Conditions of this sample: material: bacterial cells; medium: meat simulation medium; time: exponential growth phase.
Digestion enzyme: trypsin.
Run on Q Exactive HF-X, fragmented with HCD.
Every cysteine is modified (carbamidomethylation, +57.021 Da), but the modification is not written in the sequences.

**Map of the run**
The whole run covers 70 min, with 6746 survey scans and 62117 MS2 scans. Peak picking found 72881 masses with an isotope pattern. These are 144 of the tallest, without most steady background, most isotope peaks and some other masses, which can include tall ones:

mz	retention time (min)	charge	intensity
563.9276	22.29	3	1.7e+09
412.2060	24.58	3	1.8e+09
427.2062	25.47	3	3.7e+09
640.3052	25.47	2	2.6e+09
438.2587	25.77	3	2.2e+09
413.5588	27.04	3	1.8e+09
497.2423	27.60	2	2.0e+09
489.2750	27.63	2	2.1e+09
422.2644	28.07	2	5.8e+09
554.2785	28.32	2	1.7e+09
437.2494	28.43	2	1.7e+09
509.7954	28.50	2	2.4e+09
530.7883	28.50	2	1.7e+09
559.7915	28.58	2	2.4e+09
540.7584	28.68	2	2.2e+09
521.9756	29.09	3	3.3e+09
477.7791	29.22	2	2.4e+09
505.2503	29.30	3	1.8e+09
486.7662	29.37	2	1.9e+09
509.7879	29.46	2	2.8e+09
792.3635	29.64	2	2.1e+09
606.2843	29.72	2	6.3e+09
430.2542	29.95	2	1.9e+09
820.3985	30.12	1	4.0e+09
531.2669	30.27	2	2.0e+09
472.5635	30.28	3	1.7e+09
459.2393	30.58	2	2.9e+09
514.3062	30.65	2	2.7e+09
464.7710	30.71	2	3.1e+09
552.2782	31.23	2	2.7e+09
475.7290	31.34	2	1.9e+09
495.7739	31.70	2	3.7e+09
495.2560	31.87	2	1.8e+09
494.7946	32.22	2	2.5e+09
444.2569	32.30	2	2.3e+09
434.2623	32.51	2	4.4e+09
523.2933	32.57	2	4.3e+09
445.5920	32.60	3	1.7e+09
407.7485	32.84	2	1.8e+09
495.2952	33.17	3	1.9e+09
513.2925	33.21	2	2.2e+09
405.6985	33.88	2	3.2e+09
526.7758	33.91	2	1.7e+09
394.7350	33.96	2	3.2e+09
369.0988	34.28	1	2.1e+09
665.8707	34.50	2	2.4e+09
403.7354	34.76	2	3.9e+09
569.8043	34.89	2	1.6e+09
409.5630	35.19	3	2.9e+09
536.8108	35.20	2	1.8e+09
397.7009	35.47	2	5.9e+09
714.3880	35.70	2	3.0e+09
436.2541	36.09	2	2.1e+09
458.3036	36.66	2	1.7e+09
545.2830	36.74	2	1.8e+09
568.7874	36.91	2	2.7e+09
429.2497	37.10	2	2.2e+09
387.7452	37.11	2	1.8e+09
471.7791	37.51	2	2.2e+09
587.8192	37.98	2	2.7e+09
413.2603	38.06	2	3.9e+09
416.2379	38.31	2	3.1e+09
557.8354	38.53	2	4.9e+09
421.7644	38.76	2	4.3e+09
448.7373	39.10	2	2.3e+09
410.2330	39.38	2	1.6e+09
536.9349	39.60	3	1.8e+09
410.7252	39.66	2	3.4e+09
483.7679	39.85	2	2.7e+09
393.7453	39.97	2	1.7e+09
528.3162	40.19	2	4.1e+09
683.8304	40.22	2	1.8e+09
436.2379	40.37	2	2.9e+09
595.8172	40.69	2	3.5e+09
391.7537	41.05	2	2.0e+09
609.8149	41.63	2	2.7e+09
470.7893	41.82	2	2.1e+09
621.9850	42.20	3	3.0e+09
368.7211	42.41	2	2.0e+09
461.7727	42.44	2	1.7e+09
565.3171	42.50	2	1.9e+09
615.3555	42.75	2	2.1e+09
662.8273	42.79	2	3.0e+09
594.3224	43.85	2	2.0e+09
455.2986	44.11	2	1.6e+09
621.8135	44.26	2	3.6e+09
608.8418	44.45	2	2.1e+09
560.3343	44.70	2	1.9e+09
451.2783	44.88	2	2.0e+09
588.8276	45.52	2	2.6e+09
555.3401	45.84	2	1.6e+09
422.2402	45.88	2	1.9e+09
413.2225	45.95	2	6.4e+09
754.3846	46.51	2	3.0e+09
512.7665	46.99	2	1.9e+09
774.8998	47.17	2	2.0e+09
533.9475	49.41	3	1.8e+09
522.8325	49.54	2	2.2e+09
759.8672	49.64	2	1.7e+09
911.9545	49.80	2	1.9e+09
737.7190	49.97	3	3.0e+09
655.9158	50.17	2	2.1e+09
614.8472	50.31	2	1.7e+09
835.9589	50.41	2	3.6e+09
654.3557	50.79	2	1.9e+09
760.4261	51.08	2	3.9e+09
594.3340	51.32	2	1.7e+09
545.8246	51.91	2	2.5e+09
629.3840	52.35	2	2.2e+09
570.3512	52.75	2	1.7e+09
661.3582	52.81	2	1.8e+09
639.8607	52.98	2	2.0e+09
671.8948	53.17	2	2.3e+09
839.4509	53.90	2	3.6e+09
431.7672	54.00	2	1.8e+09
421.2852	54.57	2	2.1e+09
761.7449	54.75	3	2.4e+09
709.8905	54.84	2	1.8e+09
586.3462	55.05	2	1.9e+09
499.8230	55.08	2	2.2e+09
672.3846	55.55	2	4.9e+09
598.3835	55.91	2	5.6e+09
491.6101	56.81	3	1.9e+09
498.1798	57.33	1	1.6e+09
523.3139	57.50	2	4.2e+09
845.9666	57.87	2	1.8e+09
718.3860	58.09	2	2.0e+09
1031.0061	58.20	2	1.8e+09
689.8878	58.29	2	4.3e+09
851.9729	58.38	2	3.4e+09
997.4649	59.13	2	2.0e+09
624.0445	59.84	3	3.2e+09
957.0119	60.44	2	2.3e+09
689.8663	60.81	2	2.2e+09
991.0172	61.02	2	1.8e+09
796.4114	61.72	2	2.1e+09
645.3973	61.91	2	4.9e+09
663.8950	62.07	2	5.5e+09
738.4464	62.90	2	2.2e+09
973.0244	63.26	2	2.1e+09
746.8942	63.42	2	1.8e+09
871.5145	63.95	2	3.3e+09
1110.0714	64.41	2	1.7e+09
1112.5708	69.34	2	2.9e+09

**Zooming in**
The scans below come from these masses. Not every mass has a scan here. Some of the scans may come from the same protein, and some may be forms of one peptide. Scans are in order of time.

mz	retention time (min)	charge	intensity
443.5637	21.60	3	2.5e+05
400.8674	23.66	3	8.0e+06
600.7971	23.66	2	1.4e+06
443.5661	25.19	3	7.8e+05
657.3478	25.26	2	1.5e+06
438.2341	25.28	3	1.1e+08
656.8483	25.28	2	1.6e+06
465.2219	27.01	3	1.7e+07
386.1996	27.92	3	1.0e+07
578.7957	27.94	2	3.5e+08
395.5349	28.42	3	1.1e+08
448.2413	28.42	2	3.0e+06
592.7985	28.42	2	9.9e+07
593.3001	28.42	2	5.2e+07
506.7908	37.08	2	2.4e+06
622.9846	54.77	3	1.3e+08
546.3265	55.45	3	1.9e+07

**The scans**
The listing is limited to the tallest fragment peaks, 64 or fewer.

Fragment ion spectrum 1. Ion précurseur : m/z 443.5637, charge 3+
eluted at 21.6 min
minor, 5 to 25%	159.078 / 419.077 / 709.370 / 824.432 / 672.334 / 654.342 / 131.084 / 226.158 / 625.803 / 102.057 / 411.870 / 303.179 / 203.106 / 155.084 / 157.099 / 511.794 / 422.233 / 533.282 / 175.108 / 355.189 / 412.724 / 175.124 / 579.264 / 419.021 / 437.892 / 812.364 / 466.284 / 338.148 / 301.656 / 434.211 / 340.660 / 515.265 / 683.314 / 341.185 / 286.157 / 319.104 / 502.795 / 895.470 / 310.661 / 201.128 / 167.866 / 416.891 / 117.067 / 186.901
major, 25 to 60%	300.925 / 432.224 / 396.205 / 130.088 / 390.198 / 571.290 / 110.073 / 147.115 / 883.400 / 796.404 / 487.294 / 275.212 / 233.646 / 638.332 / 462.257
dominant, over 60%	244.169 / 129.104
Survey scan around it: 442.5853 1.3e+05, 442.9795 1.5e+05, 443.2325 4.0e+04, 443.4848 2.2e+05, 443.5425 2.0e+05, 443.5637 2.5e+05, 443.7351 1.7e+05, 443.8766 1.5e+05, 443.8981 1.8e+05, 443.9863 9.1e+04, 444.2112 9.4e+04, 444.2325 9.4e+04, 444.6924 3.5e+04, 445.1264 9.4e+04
Peak annotations: y1 = 175.124 | y3 = 466.284 | y3²⁺ = 233.646 | y5 = 638.332 | y6 = 709.370 | y6²⁺ = 355.189 | y7 = 796.404 | y8 = 895.470 | b4 = 434.211 | b5 = 533.282 | b6²⁺ = 310.661 | b5-H2O = 515.265 | b6-H2O²⁺ = 301.656 | precursor-CH4SO³⁺ = 422.233 | precursor-NH3³⁺ = 437.892
Peptide call: KASM[Oxidation]VSAGDYKR
Match probability: 0.90

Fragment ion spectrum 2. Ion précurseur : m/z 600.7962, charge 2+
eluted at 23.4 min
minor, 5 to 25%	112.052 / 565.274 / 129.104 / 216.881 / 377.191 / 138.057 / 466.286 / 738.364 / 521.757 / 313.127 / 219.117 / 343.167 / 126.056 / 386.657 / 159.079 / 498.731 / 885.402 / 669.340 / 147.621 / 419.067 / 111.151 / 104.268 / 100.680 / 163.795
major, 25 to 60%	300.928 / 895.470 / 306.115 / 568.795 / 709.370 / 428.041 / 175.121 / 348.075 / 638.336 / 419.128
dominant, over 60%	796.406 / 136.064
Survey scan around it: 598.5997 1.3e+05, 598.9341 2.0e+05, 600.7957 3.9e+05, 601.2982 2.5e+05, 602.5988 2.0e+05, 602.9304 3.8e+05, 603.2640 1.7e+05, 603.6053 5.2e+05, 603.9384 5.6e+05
Against scan 1, the neutral mass is about 128.09 Da lighter. The peaks in common include that scan's y1, y3, y5, y6, y7 and y8. Shifted by that mass: that scan's b4 to 306.115 (b3 here).
Peak annotations: y1 = 175.121 | y3 = 466.286 | y5 = 638.336 | y6 = 709.370 | y7 = 796.406 | y8 = 895.470 | y9²⁺ = 521.757 | y10²⁺ = 565.274 | b2 = 159.079 | b3 = 306.115 | precursor-CH4SO²⁺ = 568.795
Peptide call: ASM[Oxidation]VSAGDYKR
Match probability: 0.99

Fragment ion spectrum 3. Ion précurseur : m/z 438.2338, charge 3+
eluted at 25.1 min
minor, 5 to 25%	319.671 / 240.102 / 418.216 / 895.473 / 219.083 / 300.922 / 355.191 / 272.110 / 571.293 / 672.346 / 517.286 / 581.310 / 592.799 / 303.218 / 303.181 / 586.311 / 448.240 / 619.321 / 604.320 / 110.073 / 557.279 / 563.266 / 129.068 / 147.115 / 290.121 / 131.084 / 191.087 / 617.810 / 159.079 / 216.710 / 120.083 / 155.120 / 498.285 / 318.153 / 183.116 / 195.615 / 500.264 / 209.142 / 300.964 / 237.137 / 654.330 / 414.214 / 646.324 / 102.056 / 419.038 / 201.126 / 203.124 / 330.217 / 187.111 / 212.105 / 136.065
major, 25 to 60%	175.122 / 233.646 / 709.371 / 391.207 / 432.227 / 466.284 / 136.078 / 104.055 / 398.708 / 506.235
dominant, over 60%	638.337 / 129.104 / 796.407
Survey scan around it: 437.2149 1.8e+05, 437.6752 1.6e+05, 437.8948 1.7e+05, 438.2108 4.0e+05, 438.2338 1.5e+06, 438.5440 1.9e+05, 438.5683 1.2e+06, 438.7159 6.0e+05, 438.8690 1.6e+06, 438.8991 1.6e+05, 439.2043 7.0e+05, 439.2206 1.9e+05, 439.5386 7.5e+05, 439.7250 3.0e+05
Against scan 1, this peptide measures about 15.99 Da lighter. Recurring here: that scan's y1, y3, y3²⁺, y5, y6, y6²⁺, y7 and y8. Moved by the same mass: scan 1's b4 to 418.216, b5 to 517.286.
Peak annotations: y1 = 175.122 | y2 = 303.218 | y3 = 466.284 | y3²⁺ = 233.646 | y4 = 581.310 | y5 = 638.337 | y5²⁺ = 319.671 | y6 = 709.371 | y6²⁺ = 355.191 | y7 = 796.407 | y7²⁺ = 398.708 | y8 = 895.473 | y8²⁺ = 448.240 | y10²⁺ = 557.279 | y11²⁺ = 592.799 | b4 = 418.216 | b5 = 517.286 | b6 = 604.320 | b2-NH3 = 183.116 | b5-NH3 = 500.264 | b6-H2O = 586.311 | precursor-H2O³⁺ = 432.227 | int. AG = 129.068 | int. AS-CO = 131.084 | int. AS = 159.079 | int. VS = 187.111 | int. SM-CO = 191.087 | int. SM = 219.083 | int. ASM-H2O = 272.110 | int. ASM = 290.121 | int. SMV = 318.153 | imm(M) = 104.055 | imm(Y) = 136.078
Peptide call: KASMVSAGDYKR
Match probability: 0.99

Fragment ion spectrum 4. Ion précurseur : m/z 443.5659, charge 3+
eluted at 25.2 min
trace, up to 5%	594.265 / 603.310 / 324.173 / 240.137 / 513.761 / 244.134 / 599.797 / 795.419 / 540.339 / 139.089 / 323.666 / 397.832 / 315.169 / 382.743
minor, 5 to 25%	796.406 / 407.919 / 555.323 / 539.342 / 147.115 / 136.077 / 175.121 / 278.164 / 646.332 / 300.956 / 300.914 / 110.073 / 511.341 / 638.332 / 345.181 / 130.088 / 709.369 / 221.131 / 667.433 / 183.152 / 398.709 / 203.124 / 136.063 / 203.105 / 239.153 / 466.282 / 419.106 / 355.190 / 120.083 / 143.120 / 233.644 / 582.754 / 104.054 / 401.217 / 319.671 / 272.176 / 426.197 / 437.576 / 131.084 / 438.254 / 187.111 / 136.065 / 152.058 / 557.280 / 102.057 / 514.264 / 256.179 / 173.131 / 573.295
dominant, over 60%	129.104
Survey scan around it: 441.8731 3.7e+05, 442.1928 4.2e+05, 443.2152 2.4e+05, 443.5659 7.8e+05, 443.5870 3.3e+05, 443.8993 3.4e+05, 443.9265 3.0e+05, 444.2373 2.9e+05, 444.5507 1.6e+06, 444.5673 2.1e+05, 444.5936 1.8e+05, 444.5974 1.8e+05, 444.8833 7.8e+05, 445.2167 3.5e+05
The same precursor as scan 1, but 4 min later. Recurring here: that scan's y1, y3, y3²⁺, y5, y6, y6²⁺ and y7.
Peak annotations: y1 = 175.121 | y3 = 466.282 | y3²⁺ = 233.644 | y5 = 638.332 | y5²⁺ = 319.671 | y6 = 709.369 | y6²⁺ = 355.190 | y7 = 796.406 | y7²⁺ = 398.709 | imm(M) = 104.054 | imm(Y) = 136.077
Peptide call: KASM[Oxidation]VSAGDYKR
Match probability: 0.90

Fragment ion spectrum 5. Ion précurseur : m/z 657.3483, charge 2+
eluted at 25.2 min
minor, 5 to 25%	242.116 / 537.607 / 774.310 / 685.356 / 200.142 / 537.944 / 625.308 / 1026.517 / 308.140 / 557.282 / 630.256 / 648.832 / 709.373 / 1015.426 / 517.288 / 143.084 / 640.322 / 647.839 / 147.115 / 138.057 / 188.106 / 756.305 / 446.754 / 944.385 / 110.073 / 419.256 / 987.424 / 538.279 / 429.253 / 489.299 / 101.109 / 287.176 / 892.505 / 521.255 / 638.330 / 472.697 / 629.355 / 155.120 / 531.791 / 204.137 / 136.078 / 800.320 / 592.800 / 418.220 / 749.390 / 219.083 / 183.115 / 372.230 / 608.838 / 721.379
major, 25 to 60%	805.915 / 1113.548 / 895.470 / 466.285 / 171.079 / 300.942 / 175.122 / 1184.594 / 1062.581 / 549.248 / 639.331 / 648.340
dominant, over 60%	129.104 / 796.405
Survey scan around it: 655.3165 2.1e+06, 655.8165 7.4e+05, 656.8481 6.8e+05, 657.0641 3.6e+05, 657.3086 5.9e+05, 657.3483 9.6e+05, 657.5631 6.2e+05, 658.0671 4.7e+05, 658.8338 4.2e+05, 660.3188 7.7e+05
Peak annotations: y1 = 175.122 | y3 = 466.285 | y5 = 638.330 | y6 = 709.373 | y7 = 796.405 | y8 = 895.470 | y9 = 1026.517 | y10 = 1113.548 | y10²⁺ = 557.282 | y11 = 1184.594 | y11²⁺ = 592.800 | b2 = 200.142 | b3 = 287.176 | b4 = 418.220 | b5 = 517.288 | b2-NH3 = 183.115 | a1 = 101.109 | precursor-H2O²⁺ = 647.839 | precursor-NH3²⁺ = 648.340 | imm(Y) = 136.078 | y5 isotope = 639.331
Peptide call: KASMVSAGDYKR as its M+1 isotope
Match probability: 0.99

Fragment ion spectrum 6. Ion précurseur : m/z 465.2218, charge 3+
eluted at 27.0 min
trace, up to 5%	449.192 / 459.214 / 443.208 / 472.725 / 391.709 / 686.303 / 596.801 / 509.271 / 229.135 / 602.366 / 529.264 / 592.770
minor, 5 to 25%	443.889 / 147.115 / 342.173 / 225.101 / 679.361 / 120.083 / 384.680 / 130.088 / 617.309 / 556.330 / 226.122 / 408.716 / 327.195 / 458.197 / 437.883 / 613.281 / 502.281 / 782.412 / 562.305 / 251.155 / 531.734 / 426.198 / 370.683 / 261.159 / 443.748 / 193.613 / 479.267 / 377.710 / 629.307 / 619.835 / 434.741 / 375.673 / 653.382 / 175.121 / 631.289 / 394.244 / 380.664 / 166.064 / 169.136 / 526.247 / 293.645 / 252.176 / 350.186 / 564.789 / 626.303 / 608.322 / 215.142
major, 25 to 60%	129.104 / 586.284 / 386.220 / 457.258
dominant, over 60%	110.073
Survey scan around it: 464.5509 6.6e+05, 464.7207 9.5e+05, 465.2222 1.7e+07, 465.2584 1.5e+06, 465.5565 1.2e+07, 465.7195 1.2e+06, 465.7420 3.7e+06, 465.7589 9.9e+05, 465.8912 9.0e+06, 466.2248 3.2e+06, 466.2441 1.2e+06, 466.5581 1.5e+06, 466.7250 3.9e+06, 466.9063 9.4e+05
Peak annotations: y1 = 147.115 | y2 = 261.159 | y4 = 479.267 | y5 = 626.303 | b2 = 225.101 | b4 = 443.208 | b6 = 631.289 | b7²⁺ = 384.680 | b8²⁺ = 458.197 | b9²⁺ = 531.734 | y1-H2O = 129.104 | y1-NH3 = 130.088 | y5-CH4SO = 562.305 | b5-H2O = 526.247 | b6-H2O = 613.281 | b7-H2O²⁺ = 375.673 | b8-H2O²⁺ = 449.192 | precursor-CH4SO³⁺ = 443.889 | precursor-H2O³⁺ = 459.214 | imm(H) = 110.073 | imm(F) = 120.083
Peptide call: HSAFTSHM[Oxidation]FANK
Match probability: 0.99

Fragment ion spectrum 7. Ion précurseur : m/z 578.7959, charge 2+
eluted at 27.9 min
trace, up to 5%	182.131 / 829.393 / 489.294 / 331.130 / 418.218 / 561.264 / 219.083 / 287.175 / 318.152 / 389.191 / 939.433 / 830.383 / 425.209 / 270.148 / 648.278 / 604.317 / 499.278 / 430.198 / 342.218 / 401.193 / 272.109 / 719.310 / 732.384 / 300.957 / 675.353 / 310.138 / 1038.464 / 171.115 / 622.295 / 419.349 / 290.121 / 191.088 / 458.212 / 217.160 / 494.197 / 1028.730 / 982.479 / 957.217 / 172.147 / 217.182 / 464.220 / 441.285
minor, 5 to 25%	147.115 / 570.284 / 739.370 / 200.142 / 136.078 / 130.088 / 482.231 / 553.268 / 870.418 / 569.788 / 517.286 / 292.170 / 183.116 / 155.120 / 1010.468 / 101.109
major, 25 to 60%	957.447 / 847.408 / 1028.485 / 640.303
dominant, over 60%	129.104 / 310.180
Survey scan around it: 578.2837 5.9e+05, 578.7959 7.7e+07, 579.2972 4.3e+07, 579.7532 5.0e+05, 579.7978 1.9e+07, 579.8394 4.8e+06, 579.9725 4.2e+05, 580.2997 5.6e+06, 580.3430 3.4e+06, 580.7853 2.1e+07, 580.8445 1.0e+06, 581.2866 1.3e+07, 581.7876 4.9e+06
Relative to scan 3, this peptide measures about 156.10 Da lighter. The peaks in common include scan 3's b4, b5 and b6. Moved by the same mass: scan 3's y2 to 147.115 (y1 here), y3 to 310.180 (y2 here), y4 to 425.209 (y3 here), y5 to 482.231 (y4 here), y6 to 553.268 (y5 here).
Peak annotations: y1 = 147.115 | y2 = 310.180 | y3 = 425.209 | y4 = 482.231 | y5 = 553.268 | y6 = 640.303 | y7 = 739.370 | y8 = 870.418 | y9 = 957.447 | y10 = 1028.485 | b2 = 200.142 | b3 = 287.175 | b4 = 418.218 | b5 = 517.286 | b6 = 604.317 | b7 = 675.353 | b8 = 732.384 | b9 = 847.408 | b10 = 1010.468 | y1-H2O = 129.104 | y1-NH3 = 130.088 | y2-H2O = 292.170 | y4-H2O = 464.220 | y6-H2O = 622.295 | y9-H2O = 939.433 | b2-H2O = 182.131 | b2-NH3 = 183.116 | b3-NH3 = 270.148 | b4-NH3 = 401.193 | b5-H2O = 499.278 | b9-H2O = 829.393 | b9-NH3 = 830.383 | a1 = 101.109 | a2 = 172.147 | a5 = 489.294 | a10 = 982.479 | precursor-H2O²⁺ = 569.788 | precursor-NH3²⁺ = 570.284 | int. SM-CO = 191.088 | int. SM = 219.083 | int. ASM-H2O = 272.109 | int. ASM = 290.121 | int. SMV = 318.152 | int. SAGD = 331.130 | int. ASMV = 389.191 | imm(Y) = 136.078
Peptide call: KASMVSAGDYK
Match probability: 0.99

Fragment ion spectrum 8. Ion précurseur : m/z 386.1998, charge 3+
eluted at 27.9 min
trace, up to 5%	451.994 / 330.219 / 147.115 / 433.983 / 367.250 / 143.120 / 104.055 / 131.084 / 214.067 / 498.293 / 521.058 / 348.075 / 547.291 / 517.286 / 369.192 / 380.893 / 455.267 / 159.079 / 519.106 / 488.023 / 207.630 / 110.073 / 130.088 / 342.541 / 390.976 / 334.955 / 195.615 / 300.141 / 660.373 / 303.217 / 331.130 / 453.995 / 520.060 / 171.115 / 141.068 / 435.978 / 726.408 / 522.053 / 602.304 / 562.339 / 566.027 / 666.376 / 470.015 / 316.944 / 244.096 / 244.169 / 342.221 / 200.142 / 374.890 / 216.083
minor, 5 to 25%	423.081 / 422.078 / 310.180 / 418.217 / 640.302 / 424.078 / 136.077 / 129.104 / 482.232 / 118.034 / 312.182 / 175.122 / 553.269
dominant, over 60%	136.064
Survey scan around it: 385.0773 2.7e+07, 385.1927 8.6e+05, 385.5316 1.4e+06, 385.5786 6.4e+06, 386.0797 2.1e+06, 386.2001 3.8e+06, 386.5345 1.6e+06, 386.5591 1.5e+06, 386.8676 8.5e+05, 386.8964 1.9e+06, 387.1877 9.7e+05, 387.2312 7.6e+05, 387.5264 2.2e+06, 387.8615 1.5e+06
The same neutral mass as scan 7, in a different charge state and at about the same time. Recurring here: scan 7's b2, b4, b5, y1, y2, y4, y5 and y6.
Peak annotations: y1 = 147.115 | y2 = 310.180 | y4 = 482.232 | y5 = 553.269 | y6 = 640.302 | b2 = 200.142 | b4 = 418.217 | b5 = 517.286 | y1-H2O = 129.104 | y1-NH3 = 130.088 | imm(M) = 104.055 | imm(Y) = 136.077
Peptide call: KASMVSAGDYK
Match probability: 0.99

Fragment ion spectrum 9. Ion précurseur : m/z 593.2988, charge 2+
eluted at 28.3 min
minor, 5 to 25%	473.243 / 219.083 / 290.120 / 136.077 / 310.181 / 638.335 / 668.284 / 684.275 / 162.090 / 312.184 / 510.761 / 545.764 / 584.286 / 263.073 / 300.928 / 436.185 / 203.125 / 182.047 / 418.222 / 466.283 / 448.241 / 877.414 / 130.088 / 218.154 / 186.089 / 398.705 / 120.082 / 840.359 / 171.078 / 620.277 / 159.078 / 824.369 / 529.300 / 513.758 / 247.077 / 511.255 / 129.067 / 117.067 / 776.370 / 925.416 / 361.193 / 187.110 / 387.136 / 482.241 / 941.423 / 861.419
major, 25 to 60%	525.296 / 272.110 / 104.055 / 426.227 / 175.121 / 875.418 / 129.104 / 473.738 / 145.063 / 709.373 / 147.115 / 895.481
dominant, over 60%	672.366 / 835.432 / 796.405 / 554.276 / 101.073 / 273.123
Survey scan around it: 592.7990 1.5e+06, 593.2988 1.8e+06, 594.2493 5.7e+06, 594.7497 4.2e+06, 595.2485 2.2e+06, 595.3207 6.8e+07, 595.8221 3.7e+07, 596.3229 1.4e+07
Peak annotations: y1 = 175.121 | y3 = 466.283 | y5 = 638.335 | y6 = 709.373 | y7 = 796.405 | y7²⁺ = 398.705 | y8 = 895.481 | y8²⁺ = 448.241 | y9²⁺ = 513.758 | b2 = 159.078 | b3 = 290.120 | b3-H2O = 272.110 | precursor-NH3²⁺ = 584.286 | imm(M) = 104.055 | imm(Y) = 136.077
Peptide call: ASMVSAGDYKR as its M+1 isotope
Match probability: 0.99

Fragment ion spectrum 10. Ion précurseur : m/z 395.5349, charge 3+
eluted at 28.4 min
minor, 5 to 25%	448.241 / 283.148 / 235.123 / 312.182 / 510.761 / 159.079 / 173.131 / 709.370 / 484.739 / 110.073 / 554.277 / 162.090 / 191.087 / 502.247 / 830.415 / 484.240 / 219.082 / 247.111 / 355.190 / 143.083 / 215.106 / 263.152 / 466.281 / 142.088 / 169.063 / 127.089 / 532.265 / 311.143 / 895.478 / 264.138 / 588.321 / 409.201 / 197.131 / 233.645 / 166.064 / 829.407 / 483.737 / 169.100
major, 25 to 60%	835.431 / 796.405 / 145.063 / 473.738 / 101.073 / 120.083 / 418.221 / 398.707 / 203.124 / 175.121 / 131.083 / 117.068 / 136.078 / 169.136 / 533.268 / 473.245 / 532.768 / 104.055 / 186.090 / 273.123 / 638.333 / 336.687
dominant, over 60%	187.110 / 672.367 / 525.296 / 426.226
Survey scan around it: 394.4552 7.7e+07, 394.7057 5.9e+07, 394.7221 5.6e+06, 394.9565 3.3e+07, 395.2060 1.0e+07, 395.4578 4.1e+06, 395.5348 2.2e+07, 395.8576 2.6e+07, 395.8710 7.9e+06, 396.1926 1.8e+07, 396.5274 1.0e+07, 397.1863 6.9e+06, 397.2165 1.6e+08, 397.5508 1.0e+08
Against scan 2, this peptide measures about 15.99 Da lighter. The peaks in common include scan 2's b2, y1, y3, y5, y6, y7 and y8.
Peak annotations: y1 = 175.121 | y3 = 466.281 | y3²⁺ = 233.645 | y5 = 638.333 | y6 = 709.370 | y6²⁺ = 355.190 | y7 = 796.405 | y7²⁺ = 398.707 | y8 = 895.478 | y8²⁺ = 448.241 | b2 = 159.079 | a2 = 131.083 | imm(M) = 104.055 | imm(Y) = 136.078
Peptide call: ASMVSAGDYKR
Match probability: 0.99

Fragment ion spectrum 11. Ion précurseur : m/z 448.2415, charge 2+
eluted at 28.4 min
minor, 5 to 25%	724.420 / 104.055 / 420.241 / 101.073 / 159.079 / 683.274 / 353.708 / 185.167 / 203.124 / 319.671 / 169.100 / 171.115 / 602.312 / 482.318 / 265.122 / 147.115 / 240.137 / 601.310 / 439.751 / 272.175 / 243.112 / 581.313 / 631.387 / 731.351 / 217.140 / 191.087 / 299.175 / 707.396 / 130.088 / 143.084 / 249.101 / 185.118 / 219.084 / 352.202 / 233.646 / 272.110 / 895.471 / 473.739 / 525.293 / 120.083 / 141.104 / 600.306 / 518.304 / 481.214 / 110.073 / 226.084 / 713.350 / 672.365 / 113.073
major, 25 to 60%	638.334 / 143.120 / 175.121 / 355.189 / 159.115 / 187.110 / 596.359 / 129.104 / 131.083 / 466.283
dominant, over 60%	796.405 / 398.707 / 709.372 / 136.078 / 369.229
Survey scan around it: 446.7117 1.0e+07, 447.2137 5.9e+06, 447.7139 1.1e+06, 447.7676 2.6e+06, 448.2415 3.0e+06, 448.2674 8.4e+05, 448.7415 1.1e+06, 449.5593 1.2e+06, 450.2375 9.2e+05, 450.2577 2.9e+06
Compared with scan 10, the neutral mass is about 289.11 Da lighter. The two peak together, so the shorter may have broken off the longer in the ion source. Shared peaks include that scan's y1, y3, y5, y6, y6²⁺, y7 and y7²⁺.
Peak annotations: y1 = 175.121 | y3 = 466.283 | y4 = 581.313 | y5 = 638.334 | y5²⁺ = 319.671 | y6 = 709.372 | y6²⁺ = 355.189 | y7 = 796.405 | y7²⁺ = 398.707 | b2 = 187.110 | b2-H2O = 169.100 | b3-H2O = 240.137 | a2 = 159.115 | precursor = 895.471 | int. SA-CO = 131.083 | int. SA = 159.079 | imm(Y) = 136.078
Peptide call: VSAGDYKR
Match probability: 0.99

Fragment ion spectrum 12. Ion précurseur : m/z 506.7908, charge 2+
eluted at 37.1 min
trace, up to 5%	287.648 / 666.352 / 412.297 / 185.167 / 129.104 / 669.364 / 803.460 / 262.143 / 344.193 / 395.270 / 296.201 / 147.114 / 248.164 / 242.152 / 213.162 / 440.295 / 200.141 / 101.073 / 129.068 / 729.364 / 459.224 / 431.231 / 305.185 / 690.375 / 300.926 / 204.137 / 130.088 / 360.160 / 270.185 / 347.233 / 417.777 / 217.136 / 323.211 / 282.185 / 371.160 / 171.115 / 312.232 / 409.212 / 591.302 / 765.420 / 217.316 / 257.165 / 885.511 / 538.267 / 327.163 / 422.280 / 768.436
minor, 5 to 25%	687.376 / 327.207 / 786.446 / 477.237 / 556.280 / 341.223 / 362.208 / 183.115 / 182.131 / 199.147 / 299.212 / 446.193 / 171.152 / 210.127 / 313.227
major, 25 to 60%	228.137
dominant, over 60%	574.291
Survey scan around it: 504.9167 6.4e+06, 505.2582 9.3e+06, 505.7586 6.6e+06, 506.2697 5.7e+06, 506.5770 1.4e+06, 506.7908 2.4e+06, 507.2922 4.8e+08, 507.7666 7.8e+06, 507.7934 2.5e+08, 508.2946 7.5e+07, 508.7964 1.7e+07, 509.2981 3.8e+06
Peak annotations: y1 = 147.114 | y3 = 305.185 | y4 = 362.208 | b2 = 257.165 | y1-NH3 = 130.088 | y2-H2O = 200.141 | y4-H2O = 344.193 | b6-H2O = 690.375 | a1 = 101.073
Peptide call: QKTHRGSAK
Match probability: 0.25

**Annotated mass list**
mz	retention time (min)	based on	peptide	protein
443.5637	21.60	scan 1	KASM[Oxidation]VSAGDYKR	rpmI
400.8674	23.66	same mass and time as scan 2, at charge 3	ASM[Oxidation]VSAGDYKR	rpmI
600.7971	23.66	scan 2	ASM[Oxidation]VSAGDYKR	rpmI
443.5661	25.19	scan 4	KASM[Oxidation]VSAGDYKR	rpmI
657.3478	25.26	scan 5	KASMVSAGDYKR as its M+1 isotope	rpmI
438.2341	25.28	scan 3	KASMVSAGDYKR	rpmI
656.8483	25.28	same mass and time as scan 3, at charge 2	KASMVSAGDYKR	rpmI
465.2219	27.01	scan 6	HSAFTSHM[Oxidation]FANK	rpmI
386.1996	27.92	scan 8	KASMVSAGDYK	rpmI
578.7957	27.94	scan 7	KASMVSAGDYK	rpmI
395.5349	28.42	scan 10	ASMVSAGDYKR	rpmI
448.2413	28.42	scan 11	VSAGDYKR	rpmI
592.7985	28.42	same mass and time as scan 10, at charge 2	ASMVSAGDYKR	rpmI
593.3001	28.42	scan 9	ASMVSAGDYKR as its M+1 isotope	rpmI
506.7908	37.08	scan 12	QKTHRGSAK (only a guess)	rpmI, if the peptide is right
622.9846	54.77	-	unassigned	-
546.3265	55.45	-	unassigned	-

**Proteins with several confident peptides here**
- Scans 1, 2, 3, 4, 5, 6, 7, 8, 9, 10 and 11: 5 peptides of Large ribosomal subunit protein bL35 (rpmI, A0A2R7ZZ79). These scans cover residues 25-36 and 46-57 of its 66 residues. Scan 12 may belong here too.